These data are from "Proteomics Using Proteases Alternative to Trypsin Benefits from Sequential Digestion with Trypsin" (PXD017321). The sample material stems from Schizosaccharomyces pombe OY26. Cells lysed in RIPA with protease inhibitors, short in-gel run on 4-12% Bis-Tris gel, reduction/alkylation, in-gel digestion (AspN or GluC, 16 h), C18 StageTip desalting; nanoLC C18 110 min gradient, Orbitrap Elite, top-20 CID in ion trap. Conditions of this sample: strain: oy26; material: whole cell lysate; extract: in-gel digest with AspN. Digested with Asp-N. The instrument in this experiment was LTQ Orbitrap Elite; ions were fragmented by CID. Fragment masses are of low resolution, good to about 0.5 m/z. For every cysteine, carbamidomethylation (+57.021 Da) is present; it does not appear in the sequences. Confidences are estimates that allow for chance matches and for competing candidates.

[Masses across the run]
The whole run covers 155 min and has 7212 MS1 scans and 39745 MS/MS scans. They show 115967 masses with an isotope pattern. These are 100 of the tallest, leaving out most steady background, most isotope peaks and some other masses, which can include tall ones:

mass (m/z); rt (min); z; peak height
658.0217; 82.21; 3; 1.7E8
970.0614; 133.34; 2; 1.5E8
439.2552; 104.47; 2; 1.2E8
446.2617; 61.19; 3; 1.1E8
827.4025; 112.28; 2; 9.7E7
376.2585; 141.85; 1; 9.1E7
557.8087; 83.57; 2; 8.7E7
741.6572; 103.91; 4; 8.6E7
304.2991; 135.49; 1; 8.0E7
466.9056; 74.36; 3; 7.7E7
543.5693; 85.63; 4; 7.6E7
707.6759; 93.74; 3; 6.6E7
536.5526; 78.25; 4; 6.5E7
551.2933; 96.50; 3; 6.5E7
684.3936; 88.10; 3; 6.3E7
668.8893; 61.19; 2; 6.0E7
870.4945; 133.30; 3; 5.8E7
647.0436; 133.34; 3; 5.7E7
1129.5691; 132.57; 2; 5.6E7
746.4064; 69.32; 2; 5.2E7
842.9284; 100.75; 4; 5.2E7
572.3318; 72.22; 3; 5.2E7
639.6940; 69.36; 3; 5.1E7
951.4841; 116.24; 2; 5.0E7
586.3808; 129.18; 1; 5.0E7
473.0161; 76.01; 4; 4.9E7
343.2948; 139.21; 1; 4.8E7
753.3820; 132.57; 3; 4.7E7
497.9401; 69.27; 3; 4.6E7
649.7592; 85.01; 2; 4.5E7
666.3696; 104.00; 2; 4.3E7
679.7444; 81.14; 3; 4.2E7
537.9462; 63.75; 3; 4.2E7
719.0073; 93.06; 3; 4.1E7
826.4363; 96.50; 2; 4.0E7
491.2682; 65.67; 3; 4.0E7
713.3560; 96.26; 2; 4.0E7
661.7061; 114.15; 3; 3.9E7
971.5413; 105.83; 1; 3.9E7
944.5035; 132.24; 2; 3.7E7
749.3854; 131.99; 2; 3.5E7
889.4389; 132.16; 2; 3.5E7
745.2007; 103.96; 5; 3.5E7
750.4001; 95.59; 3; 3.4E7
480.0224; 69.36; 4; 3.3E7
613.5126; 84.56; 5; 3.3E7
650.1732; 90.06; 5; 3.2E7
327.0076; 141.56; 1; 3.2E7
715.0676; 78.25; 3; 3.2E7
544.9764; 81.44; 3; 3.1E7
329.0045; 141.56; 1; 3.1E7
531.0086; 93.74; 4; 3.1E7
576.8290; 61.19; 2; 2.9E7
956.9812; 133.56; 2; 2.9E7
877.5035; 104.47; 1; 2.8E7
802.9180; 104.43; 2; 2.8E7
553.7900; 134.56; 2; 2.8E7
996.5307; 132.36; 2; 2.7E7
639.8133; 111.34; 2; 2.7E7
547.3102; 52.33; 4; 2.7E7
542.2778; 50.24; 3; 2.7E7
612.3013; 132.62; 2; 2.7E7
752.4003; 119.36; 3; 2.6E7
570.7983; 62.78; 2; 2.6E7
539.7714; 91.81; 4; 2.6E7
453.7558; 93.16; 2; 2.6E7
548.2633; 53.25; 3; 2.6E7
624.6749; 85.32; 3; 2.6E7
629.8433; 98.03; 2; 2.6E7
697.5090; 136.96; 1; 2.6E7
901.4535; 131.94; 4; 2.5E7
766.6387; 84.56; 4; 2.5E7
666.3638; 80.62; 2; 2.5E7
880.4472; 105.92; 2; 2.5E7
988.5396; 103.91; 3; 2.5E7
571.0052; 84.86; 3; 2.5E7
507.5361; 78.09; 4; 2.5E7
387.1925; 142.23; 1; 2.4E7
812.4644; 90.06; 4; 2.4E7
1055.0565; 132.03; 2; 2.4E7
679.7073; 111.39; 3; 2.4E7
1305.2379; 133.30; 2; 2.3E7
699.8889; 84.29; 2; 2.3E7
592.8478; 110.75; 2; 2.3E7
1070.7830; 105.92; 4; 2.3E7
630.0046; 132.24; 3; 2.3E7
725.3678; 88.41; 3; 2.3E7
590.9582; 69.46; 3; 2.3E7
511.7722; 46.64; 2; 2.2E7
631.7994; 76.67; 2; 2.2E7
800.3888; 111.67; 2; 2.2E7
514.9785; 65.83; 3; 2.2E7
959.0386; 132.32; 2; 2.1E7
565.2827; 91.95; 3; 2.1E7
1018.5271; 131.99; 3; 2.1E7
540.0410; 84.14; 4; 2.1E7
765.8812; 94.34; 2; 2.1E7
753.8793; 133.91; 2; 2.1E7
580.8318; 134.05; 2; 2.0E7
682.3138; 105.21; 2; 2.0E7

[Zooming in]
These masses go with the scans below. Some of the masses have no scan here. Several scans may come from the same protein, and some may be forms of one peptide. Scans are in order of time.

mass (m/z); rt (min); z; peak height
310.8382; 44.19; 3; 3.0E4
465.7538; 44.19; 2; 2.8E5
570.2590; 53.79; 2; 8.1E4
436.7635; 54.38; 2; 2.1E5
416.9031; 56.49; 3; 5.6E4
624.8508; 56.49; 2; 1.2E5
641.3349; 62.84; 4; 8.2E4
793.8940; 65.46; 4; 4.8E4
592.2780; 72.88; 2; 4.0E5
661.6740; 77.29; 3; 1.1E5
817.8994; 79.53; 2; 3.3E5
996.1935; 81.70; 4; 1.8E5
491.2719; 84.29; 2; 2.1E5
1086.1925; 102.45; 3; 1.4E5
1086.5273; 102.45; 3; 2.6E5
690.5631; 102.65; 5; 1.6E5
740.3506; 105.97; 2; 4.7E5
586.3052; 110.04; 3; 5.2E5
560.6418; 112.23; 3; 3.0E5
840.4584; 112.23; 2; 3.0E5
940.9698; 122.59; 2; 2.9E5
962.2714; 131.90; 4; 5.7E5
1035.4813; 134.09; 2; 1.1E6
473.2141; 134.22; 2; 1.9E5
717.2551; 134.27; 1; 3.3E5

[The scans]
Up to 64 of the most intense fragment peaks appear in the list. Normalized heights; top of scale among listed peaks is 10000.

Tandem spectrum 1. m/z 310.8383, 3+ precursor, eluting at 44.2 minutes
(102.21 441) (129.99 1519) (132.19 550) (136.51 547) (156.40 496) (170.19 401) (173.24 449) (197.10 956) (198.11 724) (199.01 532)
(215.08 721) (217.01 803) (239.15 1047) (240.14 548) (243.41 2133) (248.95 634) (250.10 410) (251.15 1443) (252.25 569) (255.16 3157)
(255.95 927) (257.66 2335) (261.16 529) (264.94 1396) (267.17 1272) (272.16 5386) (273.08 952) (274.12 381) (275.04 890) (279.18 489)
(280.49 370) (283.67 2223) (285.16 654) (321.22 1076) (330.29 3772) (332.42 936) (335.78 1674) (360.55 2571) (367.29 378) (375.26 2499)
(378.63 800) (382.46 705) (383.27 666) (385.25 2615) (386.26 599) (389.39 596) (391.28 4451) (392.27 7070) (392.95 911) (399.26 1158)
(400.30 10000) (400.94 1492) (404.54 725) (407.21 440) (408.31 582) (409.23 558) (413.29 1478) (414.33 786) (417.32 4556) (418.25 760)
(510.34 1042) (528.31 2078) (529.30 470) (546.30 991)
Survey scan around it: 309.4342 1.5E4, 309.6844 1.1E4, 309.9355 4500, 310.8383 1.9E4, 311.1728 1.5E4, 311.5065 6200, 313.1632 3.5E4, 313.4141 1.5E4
Best candidate: DRLEREL, 0.99
Source protein: 1,3-beta-glucan synthase component bgs4 (bgs4, O74475)
Matched peaks: y1 (132.19) | b2-NH3 (255.16) | b4++ (257.66) | y2 (261.16) | b2 (272.16) | y5++ (330.29) | b5++ (335.78) | b3 (385.25) | b3 isotope (386.26) | b6-H2O++ (391.28) | y3-H2O or y6-H2O++ (399.26) | b6++ (400.30) | y6++ (408.31) | y3 (417.32) | y3 isotope (418.25) | y4 (546.30)

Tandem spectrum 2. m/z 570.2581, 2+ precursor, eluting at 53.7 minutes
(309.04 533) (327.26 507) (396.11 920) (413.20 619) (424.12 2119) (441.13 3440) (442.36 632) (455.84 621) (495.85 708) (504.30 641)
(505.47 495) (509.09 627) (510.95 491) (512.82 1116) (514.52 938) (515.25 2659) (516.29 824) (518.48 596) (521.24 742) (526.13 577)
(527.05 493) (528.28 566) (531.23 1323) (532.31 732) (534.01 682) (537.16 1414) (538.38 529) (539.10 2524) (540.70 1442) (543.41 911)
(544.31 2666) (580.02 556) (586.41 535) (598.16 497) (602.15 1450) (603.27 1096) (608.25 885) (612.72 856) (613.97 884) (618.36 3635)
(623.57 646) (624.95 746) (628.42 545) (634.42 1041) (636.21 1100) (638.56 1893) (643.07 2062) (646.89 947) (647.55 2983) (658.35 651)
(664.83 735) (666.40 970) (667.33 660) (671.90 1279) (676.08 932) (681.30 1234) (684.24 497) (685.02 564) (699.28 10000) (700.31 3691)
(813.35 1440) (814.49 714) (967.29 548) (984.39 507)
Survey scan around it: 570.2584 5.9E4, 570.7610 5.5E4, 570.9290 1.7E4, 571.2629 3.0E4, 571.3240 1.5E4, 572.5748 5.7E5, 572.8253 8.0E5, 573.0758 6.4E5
Best candidate: DPNNPSPYVH, 0.99
Source protein: 1,3-beta-glucan synthase component bgs4 (bgs4, O74475)
Matched peaks: b3-H2O (309.04) | a4 (413.20) | b4-NH3 (424.12) | b4 (441.13) | y9++ (512.82) | y4 (515.25) | y4 isotope (516.29) | b5-NH3 (521.24) | y5 (602.15) | b6-NH3 (608.25) | y6-H2O (681.30) | y6 (699.28) | y6 isotope (700.31) | y7 (813.35) | y7 isotope (814.49) | b9-NH3 (967.29) | b9 (984.39)

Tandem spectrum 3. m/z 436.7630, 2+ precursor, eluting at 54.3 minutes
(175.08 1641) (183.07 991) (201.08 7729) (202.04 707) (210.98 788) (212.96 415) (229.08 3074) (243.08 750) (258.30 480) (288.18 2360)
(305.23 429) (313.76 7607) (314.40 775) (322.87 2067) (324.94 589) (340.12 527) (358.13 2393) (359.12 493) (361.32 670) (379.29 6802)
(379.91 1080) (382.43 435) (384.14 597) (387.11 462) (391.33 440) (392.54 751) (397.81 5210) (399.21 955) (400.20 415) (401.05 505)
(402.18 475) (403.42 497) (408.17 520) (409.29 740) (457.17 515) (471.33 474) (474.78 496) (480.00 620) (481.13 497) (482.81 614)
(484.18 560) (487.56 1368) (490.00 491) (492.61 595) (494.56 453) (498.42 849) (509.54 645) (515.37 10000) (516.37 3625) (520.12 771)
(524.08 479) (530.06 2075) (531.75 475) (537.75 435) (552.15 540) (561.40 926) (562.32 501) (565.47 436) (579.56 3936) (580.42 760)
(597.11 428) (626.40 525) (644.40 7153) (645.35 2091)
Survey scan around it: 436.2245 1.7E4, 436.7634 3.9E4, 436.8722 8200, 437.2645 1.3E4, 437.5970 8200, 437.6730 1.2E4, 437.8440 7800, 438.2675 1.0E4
Best candidate: DLEVKIR, 0.95
Source protein: Keratin, type I cytoskeletal 14 (KRT14, P02533, Homo sapiens) (or a close relative), a common contaminant
Matched peaks: y1 (175.08) | a2 (201.08) | b2 (229.08) | y2 (288.18) | y5++ (322.87) | b3-H2O (340.12) | b3 (358.13) | b3 isotope (359.12) | y6++ (379.29) | y3-NH3 (399.21) | b4 (457.17) | y4-NH3 (498.42) | y4 (515.37) | y4 isotope (516.37) | y5-H2O (626.40) | y5 (644.40) | y5 isotope (645.35)

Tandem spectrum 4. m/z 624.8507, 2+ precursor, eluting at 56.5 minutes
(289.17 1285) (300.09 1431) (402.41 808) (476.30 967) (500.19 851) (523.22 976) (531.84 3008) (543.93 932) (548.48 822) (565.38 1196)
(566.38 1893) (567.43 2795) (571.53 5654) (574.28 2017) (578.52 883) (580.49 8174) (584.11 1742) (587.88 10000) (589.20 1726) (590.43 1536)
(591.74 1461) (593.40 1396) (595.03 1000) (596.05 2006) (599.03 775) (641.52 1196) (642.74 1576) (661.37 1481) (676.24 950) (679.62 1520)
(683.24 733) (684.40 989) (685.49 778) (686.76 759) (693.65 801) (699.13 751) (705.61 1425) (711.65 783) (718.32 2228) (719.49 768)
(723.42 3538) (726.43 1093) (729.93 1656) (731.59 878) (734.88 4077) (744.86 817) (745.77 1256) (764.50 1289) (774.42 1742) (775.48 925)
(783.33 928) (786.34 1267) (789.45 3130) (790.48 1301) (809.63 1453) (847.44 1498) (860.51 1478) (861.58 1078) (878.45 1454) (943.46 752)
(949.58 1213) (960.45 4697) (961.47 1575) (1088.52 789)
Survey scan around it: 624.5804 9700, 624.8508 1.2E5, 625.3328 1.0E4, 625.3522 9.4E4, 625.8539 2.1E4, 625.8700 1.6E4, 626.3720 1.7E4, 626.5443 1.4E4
Best candidate: DALANKAYLKAA, 0.99
Source protein: Probable vesicular-fusion protein sec17 homolog (sec17, Q9P4X4)
Matched peaks: y3 (289.17) | b3 (300.09) | y4 (402.41) | y10++ (531.84) | y5 (565.38) | y11++ (567.43) | b11++ (580.49) | b7 (684.40) | y7 (764.50) | b8 (847.44) | y8 (878.45) | b9-NH3 (943.46) | y9 (949.58) | b9 (960.45) | b9 isotope (961.47) | b10 (1088.52)

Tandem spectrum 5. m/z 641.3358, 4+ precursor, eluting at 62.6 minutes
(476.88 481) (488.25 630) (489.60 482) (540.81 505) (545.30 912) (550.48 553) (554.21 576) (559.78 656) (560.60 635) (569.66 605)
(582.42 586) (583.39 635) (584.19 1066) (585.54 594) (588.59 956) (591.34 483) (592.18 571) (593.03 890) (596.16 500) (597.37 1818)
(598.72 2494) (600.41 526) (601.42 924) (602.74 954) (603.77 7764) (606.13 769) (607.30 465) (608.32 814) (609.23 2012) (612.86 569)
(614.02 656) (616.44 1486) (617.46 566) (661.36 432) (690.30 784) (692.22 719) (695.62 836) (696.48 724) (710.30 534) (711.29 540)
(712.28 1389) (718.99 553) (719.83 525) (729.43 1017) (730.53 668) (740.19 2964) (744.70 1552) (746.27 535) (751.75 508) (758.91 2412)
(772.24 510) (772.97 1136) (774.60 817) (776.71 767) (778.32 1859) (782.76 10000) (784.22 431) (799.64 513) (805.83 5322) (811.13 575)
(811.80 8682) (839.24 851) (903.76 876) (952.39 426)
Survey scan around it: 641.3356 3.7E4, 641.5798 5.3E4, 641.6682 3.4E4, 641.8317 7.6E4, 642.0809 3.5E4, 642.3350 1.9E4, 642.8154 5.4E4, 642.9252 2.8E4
Best candidate: no confident match

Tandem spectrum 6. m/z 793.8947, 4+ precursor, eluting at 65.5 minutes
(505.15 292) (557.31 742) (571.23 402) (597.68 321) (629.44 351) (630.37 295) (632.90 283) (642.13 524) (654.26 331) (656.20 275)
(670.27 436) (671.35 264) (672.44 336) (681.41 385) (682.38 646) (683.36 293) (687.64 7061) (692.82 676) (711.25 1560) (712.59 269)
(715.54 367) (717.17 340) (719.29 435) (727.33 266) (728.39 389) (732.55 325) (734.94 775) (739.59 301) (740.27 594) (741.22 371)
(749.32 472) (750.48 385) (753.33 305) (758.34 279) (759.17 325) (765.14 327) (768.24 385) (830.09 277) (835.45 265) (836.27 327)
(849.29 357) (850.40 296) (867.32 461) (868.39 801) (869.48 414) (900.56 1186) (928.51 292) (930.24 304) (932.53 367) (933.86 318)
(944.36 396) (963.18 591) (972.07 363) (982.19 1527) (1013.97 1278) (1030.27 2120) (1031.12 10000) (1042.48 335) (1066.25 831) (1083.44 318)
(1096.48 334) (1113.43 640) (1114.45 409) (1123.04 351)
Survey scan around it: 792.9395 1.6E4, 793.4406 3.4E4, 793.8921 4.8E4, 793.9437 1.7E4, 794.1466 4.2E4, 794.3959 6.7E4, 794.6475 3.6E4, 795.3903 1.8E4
Best candidate: DTKILVEENAPYENDSVSEKEGTYKSKV, 0.90
Source protein: 1,3-beta-glucan synthase component bgs4 (bgs4, O74475)
Matched peaks: b5 (571.23) | b6 (670.27) | b12++ or y18+++ (687.64) | y19+++ (711.25) | y23+++ (868.39) | y16++ (900.56) | b8 (928.51) | y17++ (982.19) | y27-H2O+++ (1013.97) | y18++ (1030.27) | b9 (1042.48) | y19++ (1066.25) | b10 (1113.43) | b10 isotope (1114.45)

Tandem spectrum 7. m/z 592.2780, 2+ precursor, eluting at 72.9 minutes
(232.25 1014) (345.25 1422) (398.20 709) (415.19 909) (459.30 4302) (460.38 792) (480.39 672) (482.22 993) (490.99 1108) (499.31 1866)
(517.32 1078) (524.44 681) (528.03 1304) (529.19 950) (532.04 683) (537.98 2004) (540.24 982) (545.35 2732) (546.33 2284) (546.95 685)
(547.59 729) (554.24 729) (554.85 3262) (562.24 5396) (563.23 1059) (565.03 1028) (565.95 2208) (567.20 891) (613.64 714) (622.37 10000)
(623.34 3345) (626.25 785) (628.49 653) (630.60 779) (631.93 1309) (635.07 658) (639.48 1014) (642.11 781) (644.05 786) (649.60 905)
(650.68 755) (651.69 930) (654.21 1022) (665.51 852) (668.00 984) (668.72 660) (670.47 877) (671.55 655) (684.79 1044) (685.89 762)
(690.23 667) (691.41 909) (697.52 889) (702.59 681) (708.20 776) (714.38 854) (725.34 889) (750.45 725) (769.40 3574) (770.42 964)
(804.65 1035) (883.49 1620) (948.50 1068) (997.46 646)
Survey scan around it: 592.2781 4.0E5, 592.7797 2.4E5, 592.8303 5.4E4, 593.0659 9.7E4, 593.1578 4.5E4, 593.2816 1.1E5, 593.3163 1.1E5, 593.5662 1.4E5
Best candidate: DANNFYNLRG, 0.99
Source protein: 1,3-beta-glucan synthase component bgs4 (bgs4, O74475)
Matched peaks: y2 (232.25) | y3 (345.25) | b4-NH3 (398.20) | b4 (415.19) | y4 (459.30) | y4 isotope (460.38) | y8++ (499.31) | b9++ (554.85) | b5 (562.24) | b5 isotope (563.23) | y5 (622.37) | y5 isotope (623.34) | b6-NH3 (708.20) | b6 (725.34) | y6 (769.40) | y6 isotope (770.42) | y7 (883.49) | y8 (997.46)

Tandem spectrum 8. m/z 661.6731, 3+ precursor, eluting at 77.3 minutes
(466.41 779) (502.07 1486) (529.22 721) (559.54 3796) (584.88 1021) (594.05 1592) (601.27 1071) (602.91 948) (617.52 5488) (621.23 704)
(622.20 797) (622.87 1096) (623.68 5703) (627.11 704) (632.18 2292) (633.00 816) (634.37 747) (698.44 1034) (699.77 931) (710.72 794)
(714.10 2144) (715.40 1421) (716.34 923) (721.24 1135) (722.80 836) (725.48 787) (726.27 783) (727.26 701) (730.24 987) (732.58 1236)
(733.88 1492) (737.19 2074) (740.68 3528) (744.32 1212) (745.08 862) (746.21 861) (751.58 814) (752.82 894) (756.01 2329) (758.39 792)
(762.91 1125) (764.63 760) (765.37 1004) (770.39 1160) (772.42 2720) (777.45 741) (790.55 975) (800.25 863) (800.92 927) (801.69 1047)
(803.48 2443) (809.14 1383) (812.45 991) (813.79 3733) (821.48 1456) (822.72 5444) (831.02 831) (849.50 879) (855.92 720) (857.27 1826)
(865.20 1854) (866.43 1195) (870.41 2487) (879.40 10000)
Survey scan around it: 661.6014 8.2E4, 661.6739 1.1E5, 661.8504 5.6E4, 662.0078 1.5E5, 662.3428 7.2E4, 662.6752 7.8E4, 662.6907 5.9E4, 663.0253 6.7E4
Best candidate: DSRASRMTPDQALLTLHA, 0.85
Source protein: 1,3-beta-glucan synthase component bgs4 (bgs4, O74475)
Matched peaks: b10++ (559.54) | b11++ or y17+++ (623.68) | b13++ (715.40) | y13++ (733.88) | y14++ (777.45) | b15++ (822.72) | b16++ (879.40)

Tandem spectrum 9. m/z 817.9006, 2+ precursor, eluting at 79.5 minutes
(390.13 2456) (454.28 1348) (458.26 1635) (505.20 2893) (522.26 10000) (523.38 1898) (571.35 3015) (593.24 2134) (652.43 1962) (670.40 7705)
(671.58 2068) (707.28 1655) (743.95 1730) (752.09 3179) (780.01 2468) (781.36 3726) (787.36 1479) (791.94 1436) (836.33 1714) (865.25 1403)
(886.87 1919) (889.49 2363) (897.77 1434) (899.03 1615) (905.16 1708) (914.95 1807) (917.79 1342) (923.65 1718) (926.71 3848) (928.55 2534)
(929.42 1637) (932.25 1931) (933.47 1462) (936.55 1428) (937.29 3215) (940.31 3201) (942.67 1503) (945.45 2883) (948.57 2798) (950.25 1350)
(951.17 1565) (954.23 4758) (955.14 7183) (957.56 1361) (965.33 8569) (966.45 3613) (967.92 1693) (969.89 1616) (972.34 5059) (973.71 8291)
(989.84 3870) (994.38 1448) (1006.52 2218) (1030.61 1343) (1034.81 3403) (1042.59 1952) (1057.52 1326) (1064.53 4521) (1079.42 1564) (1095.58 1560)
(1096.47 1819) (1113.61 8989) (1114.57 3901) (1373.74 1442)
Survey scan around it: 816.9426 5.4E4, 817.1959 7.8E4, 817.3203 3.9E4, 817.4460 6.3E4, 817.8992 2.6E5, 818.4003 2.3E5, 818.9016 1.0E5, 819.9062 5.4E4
Compared with scan 6, the neutral mass is about 1537.76 Da lighter. The peaks in common include that scan's b5, b6, b8, b9 and b10.
Best candidate: DTKILVEENAPYEN, 0.99
Source protein: 1,3-beta-glucan synthase component bgs4 (bgs4, O74475)
Matched peaks: b4 (458.26) | y4-NH3 (505.20) | y4 (522.26) | y4 isotope (523.38) | b5 (571.35) | y5 (593.24) | b6-H2O (652.43) | b6 (670.40) | b6 isotope (671.58) | y6 (707.28) | b13++ (752.09) | y7 (836.33) | b8 (928.55) | b8 isotope (929.42) | y8 (965.33) | y8 isotope (966.45) | b9 (1042.59) | y9 (1064.53) | b10-H2O (1095.58) | b10 (1113.61) | b10 isotope (1114.57) | b12 (1373.74)

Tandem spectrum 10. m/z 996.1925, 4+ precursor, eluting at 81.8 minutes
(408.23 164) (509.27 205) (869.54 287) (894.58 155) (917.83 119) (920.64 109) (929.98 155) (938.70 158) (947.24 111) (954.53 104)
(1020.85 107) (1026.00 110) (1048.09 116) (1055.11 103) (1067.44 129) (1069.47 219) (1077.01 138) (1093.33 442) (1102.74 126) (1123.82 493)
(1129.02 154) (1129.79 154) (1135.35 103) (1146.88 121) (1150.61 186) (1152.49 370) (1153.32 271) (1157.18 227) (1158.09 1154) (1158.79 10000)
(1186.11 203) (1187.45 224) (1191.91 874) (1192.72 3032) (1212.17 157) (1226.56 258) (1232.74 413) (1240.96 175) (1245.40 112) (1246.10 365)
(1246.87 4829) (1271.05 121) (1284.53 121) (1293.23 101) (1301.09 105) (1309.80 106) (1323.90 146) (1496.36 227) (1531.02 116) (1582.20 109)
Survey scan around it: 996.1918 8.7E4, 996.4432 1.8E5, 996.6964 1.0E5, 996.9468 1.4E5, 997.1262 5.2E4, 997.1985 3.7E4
Best candidate: DEYTPVDTASSGINQYSTEKGKFTRPSDEYESEYS with an M+1 precursor, 0.85
Source protein: 1,3-beta-glucan synthase component bgs4 (bgs4, O74475)
Matched peaks: b4 (509.27) | y14++ (869.54) | y31+++ (1158.09) | y10-H2O (1187.45) | y32+++ (1191.91)

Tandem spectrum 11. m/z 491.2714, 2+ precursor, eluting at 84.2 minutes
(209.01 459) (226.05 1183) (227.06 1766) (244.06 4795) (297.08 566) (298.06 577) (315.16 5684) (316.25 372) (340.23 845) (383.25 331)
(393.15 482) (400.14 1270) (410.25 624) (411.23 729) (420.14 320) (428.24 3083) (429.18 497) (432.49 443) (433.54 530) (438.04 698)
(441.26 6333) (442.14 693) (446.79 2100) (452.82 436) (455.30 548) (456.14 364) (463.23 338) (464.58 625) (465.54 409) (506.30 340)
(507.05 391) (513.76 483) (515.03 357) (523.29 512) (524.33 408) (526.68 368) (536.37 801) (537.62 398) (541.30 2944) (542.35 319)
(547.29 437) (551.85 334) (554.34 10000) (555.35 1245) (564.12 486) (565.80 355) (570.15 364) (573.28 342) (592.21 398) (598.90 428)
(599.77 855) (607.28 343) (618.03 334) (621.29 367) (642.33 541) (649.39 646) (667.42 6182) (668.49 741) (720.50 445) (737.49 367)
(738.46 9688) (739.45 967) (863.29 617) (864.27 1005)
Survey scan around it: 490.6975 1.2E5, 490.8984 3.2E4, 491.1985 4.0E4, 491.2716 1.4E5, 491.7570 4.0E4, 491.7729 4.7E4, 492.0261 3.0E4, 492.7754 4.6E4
Best candidate: DQALLTLHA, 0.99
Source protein: 1,3-beta-glucan synthase component bgs4 (bgs4, O74475)
Matched peaks: b2-H2O (226.05) | b2-NH3 or y2 (227.06) | b2 (244.06) | b3-H2O (297.08) | b3-NH3 (298.06) | b3 (315.16) | y3 (340.23) | a4 (400.14) | b4-H2O (410.25) | b4-NH3 (411.23) | b4 (428.24) | b4 isotope (429.18) | y4 (441.26) | y4 isotope (442.14) | b8++ (446.79) | b5-H2O (523.29) | y5-H2O (536.37) | b5 (541.30) | b5 isotope (542.35) | y5 (554.34) | y5 isotope (555.35) | b6 (642.33) | y6-H2O (649.39) | y6 (667.42) | y6 isotope (668.49) | y7-H2O (720.50) | b7-H2O (737.49) | y7 (738.46) | y7 isotope (739.45)

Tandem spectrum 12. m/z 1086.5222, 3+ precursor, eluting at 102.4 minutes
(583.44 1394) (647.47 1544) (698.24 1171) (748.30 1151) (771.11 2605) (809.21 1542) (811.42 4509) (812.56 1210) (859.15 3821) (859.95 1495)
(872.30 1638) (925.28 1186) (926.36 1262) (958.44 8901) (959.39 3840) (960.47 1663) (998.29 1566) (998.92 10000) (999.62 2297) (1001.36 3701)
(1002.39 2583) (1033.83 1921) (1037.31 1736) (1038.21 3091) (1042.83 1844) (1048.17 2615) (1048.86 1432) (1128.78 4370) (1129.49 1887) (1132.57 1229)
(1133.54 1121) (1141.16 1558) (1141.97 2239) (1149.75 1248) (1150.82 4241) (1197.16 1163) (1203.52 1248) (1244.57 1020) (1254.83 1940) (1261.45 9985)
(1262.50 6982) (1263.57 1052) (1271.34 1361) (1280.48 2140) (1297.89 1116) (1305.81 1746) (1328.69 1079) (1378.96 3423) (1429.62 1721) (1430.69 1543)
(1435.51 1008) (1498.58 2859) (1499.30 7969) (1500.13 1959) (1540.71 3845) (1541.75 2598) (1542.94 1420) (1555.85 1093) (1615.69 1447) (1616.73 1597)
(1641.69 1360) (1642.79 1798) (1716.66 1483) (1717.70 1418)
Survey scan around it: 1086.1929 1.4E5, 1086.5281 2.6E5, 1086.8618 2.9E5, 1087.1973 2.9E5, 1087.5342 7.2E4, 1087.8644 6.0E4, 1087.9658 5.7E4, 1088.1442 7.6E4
Best candidate: DSANLTNREPYPAWTPEN[Deamidated]ELPLTKEEIE, 0.50; else DSANLTNR[Deamidated]EPYPAWTPENELPLTKEEIE, 0.25; else DSANLTN[Deamidated]REPYPAWTPENELPLTKEEIE, 0.05
The doubt is over which residue is modified.
Source protein: 1,3-beta-glucan synthase component bgs4 (bgs4, O74475)
Matched peaks, taking the likeliest candidate: y5 (647.47) | b7-H2O (698.24) | y6 (748.30) | b15++ (859.15) | b8 (872.30) | y8 (958.44) | y8 isotope (959.39) | y17++ (998.92) | b9 (1001.36) | b9 isotope (1002.39) | y19++ (1128.78) | b20++ (1150.82) | b11-NH3 (1244.57) | b11 (1261.45) | b11 isotope (1262.50) | y22++ (1328.69) | y23++ (1378.96) | b13 (1429.62) | b13 isotope (1430.69) | y24++ (1435.51) | b26++ (1499.30) | b27++ (1555.85) | b14 (1615.69) | b14 isotope (1616.73) | y14 (1642.79) | b15 (1716.66) | b15 isotope (1717.70)

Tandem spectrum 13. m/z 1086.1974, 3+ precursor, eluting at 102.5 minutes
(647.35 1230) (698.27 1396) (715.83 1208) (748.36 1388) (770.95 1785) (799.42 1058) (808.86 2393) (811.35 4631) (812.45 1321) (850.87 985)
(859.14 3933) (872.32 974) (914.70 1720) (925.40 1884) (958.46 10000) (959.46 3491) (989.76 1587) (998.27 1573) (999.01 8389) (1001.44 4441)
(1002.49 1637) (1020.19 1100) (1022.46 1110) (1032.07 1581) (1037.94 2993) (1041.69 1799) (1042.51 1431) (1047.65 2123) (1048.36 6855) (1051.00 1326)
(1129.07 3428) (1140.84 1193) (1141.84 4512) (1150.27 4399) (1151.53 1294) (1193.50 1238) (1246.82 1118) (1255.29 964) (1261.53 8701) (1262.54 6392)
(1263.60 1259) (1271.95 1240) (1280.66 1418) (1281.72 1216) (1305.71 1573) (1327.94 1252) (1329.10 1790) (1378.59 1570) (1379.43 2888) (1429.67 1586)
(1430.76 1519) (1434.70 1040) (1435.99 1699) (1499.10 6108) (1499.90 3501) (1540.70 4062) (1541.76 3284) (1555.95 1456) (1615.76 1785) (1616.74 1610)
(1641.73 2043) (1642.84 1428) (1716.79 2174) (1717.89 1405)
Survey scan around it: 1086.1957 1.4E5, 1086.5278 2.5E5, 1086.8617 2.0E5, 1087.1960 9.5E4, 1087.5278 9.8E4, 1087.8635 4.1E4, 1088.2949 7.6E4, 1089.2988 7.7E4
Best candidate: DSANLTNREPYPAWTPENELPLTKEEIE, 0.90
Source protein: 1,3-beta-glucan synthase component bgs4 (bgs4, O74475)
Matched peaks: y5 (647.35) | b7-H2O (698.27) | y6 (748.36) | y13++ (770.95) | b14-H2O++ (799.42) | b14++ (808.86) | b15++ (859.14) | b8 (872.32) | y15++ (914.70) | y8 (958.46) | y8 isotope (959.46) | b9 (1001.44) | b9 isotope (1002.49) | b20++ (1150.27) | y20++ (1193.50) | b22++ (1255.29) | b11 (1261.53) | b11 isotope (1262.54) | b23++ (1305.71) | y23++ (1378.59) | b13 (1429.67) | b13 isotope (1430.76) | b26++ (1499.10) | y13 (1540.70) | y13 isotope (1541.76) | b14 (1615.76) | b14 isotope (1616.74) | y14 (1641.73) | y14 isotope (1642.84) | b15 (1716.79) | b15 isotope (1717.89)

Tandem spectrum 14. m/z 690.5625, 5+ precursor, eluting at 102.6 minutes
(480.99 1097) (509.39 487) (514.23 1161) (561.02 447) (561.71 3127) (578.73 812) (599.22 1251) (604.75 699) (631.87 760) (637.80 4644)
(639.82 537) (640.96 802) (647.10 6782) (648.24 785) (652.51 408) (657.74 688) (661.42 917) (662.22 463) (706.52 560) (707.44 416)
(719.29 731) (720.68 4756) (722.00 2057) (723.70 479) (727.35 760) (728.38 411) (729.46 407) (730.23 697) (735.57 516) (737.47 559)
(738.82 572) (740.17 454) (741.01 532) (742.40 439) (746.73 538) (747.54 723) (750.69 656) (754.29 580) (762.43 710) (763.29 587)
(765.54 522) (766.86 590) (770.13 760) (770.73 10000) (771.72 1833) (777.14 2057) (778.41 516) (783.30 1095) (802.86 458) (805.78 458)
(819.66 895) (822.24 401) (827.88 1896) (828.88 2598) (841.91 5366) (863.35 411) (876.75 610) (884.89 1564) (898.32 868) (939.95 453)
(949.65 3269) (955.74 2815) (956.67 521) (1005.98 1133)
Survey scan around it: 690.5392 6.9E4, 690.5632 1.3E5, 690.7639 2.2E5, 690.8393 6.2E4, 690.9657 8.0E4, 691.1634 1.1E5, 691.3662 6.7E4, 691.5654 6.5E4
Best candidate: DEIATRRALEHFLEIDPSFASTREYQLLK, 0.90
Source protein: Probable vesicular-fusion protein sec17 homolog (sec17, Q9P4X4)
Matched peaks: b14+++ (561.71) | b15+++ (599.22) | b11++ (647.10) | b12++ (720.68) | y12++ (722.00) | y13++ (770.73) | b13++ (777.14) | y14++ (827.88) | b14++ (841.91) | y15++ (884.89) | b15++ (898.32) | y7 (949.65) | b16++ (955.74) | y17++ (1005.98)

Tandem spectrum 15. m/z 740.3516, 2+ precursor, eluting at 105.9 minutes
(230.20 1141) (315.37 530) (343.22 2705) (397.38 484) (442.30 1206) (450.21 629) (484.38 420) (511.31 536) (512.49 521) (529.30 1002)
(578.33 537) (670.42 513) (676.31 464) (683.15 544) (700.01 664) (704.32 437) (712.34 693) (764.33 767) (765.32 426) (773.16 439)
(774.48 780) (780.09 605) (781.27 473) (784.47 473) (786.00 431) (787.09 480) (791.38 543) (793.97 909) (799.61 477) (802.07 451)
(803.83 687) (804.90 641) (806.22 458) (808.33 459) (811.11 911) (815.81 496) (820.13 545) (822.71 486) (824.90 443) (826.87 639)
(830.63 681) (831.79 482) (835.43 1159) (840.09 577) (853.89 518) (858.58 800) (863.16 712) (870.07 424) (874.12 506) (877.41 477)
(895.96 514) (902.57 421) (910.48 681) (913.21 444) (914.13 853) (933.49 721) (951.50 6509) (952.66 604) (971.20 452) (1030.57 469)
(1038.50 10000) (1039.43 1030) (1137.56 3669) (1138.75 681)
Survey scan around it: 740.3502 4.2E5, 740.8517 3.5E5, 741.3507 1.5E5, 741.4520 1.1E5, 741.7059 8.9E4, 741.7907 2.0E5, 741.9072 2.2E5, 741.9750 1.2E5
Best candidate: DNIVSPLYQYMH, 0.99
Source protein: 1,3-beta-glucan synthase component bgs4 (bgs4, O74475)
Matched peaks: b2 (230.20) | b3 (343.22) | b4 (442.30) | y3 (450.21) | b5-H2O (511.31) | b5 (529.30) | y4 (578.33) | b8 (902.57) | y7-H2O (933.49) | y7 (951.50) | y7 isotope (952.66) | b9 (1030.57) | y8 (1038.50) | y8 isotope (1039.43) | y9 (1137.56) | y9 isotope (1138.75)

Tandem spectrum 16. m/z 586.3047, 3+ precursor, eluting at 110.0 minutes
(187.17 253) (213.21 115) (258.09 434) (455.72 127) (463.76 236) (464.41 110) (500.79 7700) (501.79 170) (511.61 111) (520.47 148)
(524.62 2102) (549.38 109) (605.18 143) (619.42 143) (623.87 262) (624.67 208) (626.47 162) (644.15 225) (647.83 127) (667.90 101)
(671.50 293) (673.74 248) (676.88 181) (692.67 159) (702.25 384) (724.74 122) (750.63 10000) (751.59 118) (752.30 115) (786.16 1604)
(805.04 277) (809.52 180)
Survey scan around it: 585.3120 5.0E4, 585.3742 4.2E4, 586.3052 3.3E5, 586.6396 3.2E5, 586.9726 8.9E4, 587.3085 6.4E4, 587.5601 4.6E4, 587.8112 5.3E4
Best candidate: DAAPGVDLSRILNEMR, 0.90
Source protein: Keratin, type I cytoskeletal 14 (KRT14, P02533, Homo sapiens) (or a close relative), a common contaminant
Matched peaks: b2 (187.17) | b3 (258.09) | y13+++ (500.79) | y14+++ (524.62) | y10++ (623.87) | y11++ (673.74) | y12++ (702.25) | y13++ (750.63) | y14++ (786.16)

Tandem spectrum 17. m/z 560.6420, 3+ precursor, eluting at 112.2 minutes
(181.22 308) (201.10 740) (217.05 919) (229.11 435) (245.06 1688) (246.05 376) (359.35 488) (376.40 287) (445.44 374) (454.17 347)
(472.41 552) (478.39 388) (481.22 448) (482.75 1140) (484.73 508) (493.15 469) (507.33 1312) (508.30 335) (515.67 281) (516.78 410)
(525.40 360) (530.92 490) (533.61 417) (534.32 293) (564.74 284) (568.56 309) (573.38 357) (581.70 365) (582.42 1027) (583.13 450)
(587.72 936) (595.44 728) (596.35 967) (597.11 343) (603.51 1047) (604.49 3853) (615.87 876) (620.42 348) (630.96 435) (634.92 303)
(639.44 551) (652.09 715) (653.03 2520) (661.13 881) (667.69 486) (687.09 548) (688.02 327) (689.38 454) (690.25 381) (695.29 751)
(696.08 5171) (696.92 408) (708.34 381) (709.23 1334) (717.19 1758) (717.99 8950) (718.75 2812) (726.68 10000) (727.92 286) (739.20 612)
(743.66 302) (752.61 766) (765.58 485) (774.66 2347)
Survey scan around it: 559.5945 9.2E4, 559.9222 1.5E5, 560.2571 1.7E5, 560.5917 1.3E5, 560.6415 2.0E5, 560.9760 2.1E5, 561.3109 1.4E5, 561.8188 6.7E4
Best candidate: DIFIDLTNKLGFQR, 0.99
Source protein: 1,3-beta-glucan synthase component bgs4 (bgs4, O74475)
Matched peaks: b2 (229.11) | y8++ (482.75) | y4 (507.33) | y4 isotope (508.30) | y10++ (596.35) | y5-NH3 (603.51) | b5 (604.49) | b11++ (615.87) | y5 (620.42) | y11++ (653.03) | y12++ (726.68)

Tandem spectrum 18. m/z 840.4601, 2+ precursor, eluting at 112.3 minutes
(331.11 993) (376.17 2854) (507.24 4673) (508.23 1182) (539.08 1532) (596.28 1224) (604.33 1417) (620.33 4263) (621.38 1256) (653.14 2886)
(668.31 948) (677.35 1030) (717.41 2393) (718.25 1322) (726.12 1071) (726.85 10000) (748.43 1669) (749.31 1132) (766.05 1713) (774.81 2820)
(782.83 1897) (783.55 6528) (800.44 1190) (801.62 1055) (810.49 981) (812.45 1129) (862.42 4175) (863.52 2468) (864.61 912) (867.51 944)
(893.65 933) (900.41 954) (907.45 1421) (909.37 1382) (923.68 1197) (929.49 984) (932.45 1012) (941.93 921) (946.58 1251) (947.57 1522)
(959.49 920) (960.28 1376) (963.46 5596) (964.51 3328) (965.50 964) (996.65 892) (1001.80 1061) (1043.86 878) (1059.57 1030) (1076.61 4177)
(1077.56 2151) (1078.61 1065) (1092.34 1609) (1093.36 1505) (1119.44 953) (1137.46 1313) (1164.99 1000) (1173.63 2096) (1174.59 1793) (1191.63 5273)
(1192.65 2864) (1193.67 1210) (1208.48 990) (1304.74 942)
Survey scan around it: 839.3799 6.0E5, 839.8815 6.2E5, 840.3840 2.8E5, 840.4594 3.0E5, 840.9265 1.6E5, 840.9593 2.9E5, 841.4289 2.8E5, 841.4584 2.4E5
The same neutral mass as scan 17, at another charge and at about the same time. Recurring here: that scan's b5, y4, y5, y10++ and y12++.
Best candidate: DIFIDLTNKLGFQR, 0.99
Source protein: 1,3-beta-glucan synthase component bgs4 (bgs4, O74475)
Matched peaks: b3 (376.17) | y4 (507.24) | y4 isotope (508.23) | y10++ (596.28) | b5 (604.33) | y5 (620.33) | y5 isotope (621.38) | b6 (717.41) | b6 isotope (718.25) | y12++ (726.85) | y6 (748.43) | b7-H2O (800.44) | y7 (862.42) | y7 isotope (863.52) | b8 (932.45) | y8 (963.46) | y8 isotope (964.51) | y9-NH3 (1059.57) | y9 (1076.61) | y9 isotope (1077.56) | b10 (1173.63) | y10 (1191.63) | y10 isotope (1192.65) | y11 (1304.74)

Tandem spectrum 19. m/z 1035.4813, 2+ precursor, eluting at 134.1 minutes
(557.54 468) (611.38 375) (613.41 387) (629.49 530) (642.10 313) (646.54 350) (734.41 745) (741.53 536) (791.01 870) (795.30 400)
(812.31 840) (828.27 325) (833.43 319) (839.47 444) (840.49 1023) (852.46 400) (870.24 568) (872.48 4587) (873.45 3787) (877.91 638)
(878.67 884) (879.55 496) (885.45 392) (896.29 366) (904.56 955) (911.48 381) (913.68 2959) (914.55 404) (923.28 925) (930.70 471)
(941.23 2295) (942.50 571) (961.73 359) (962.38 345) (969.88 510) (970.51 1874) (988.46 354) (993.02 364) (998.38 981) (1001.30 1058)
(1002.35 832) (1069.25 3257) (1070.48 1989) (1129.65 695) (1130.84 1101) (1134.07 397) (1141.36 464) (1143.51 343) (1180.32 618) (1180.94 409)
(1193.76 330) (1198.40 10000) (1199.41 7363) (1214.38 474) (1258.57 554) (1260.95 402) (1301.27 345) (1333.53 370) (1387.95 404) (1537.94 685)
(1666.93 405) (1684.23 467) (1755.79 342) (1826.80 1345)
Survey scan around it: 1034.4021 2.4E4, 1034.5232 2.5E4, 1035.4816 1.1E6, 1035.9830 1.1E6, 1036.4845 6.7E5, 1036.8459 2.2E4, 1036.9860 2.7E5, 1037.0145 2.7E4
Best candidate: DEDPPEEEGAEPQLFAALI, 0.90
Source protein: 1,3-beta-glucan synthase component bgs4 (bgs4, O74475)
Matched peaks: y6-H2O (629.49) | b7 (812.31) | y8 (872.48) | b8-H2O (923.28) | b8 (941.23) | b9 (998.38) | y9 (1001.30) | y9 isotope (1002.35) | b10 (1069.25) | y11 (1129.65) | b11-H2O (1180.32) | b11 (1198.40) | b11 isotope (1199.41) | y12 (1258.57)

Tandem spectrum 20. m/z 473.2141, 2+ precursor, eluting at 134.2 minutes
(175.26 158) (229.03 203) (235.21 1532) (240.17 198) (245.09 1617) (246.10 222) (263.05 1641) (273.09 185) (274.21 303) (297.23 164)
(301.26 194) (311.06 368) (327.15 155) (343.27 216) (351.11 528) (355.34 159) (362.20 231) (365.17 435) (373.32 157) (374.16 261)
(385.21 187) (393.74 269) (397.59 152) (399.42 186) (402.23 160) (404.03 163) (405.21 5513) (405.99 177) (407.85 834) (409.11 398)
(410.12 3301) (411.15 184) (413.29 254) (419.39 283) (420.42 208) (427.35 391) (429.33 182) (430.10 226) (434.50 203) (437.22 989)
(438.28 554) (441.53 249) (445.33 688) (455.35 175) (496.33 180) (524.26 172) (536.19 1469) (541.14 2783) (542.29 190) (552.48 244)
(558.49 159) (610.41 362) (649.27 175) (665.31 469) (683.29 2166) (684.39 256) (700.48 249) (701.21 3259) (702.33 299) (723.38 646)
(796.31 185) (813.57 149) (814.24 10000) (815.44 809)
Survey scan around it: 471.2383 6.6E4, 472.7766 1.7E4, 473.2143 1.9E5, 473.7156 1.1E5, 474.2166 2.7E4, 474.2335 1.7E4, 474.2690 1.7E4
Best candidate: DFFMCLL, 0.99
Source protein: 1,3-beta-glucan synthase component bgs4 (bgs4, O74475)
Matched peaks: y2 (245.09) | b2 (263.05) | y3 (405.21) | b3 (410.12) | b3 isotope (411.15) | y4 (536.19) | b4 (541.14) | b4 isotope (542.29) | y5-H2O (665.31) | y5 (683.29) | y5 isotope (684.39) | b5 (701.21) | b5 isotope (702.33) | b6 (814.24)

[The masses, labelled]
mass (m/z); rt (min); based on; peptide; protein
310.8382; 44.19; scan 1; DRLEREL; bgs4
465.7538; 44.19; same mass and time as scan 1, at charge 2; DRLEREL; bgs4
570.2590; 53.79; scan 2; DPNNPSPYVH; bgs4
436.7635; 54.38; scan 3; DLEVKIR; KRT14 of Homo sapiens (or a close relative), a contaminant
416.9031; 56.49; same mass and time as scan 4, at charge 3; DALANKAYLKAA; sec17
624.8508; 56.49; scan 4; DALANKAYLKAA; sec17
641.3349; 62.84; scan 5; unknown; -
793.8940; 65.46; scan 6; DTKILVEENAPYENDSVSEKEGTYKSKV; bgs4
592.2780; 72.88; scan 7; DANNFYNLRG; bgs4
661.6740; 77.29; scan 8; DSRASRMTPDQALLTLHA; bgs4
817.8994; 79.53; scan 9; DTKILVEENAPYEN; bgs4
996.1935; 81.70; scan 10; DEYTPVDTASSGINQYSTEKGKFTRPSDEYESEYS with an M+1 precursor; bgs4
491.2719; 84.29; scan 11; DQALLTLHA; bgs4
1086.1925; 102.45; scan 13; DSANLTNREPYPAWTPENELPLTKEEIE; bgs4
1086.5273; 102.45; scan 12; DSANLTNREPYPAWTPEN[Deamidated]ELPLTKEEIE (site uncertain); bgs4
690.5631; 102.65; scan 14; DEIATRRALEHFLEIDPSFASTREYQLLK; sec17
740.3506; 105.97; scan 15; DNIVSPLYQYMH; bgs4
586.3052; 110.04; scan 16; DAAPGVDLSRILNEMR; KRT14 of Homo sapiens (or a close relative), a contaminant
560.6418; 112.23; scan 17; DIFIDLTNKLGFQR; bgs4
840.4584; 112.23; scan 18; DIFIDLTNKLGFQR; bgs4
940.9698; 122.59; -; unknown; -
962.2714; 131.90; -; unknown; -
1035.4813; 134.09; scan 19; DEDPPEEEGAEPQLFAALI; bgs4
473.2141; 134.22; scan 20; DFFMCLL; bgs4
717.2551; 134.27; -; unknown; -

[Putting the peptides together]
- Scans 1, 2, 6, 7, 8, 9, 10, 11, 12, 13, 15, 17, 18, 19 and 20: 13 peptides of 1,3-beta-glucan synthase component bgs4 (bgs4, O74475). These scans cover residues 77-111, 119-128, 183-224, 232-256, 419-430, 954-981, 1047-1053, 1097-1115 and 1656-1665 of its 1955 residues.
- Scans 3 and 16: 2 peptides of Keratin, type I cytoskeletal 14 (KRT14, P02533, Homo sapiens), a common contaminant. These scans cover residues 142-148 and 273-288 of its 472 residues.
- Scans 4 and 14: 2 peptides of Probable vesicular-fusion protein sec17 homolog (sec17, Q9P4X4). These scans cover residues 151-162 and 211-239 of its 289 residues.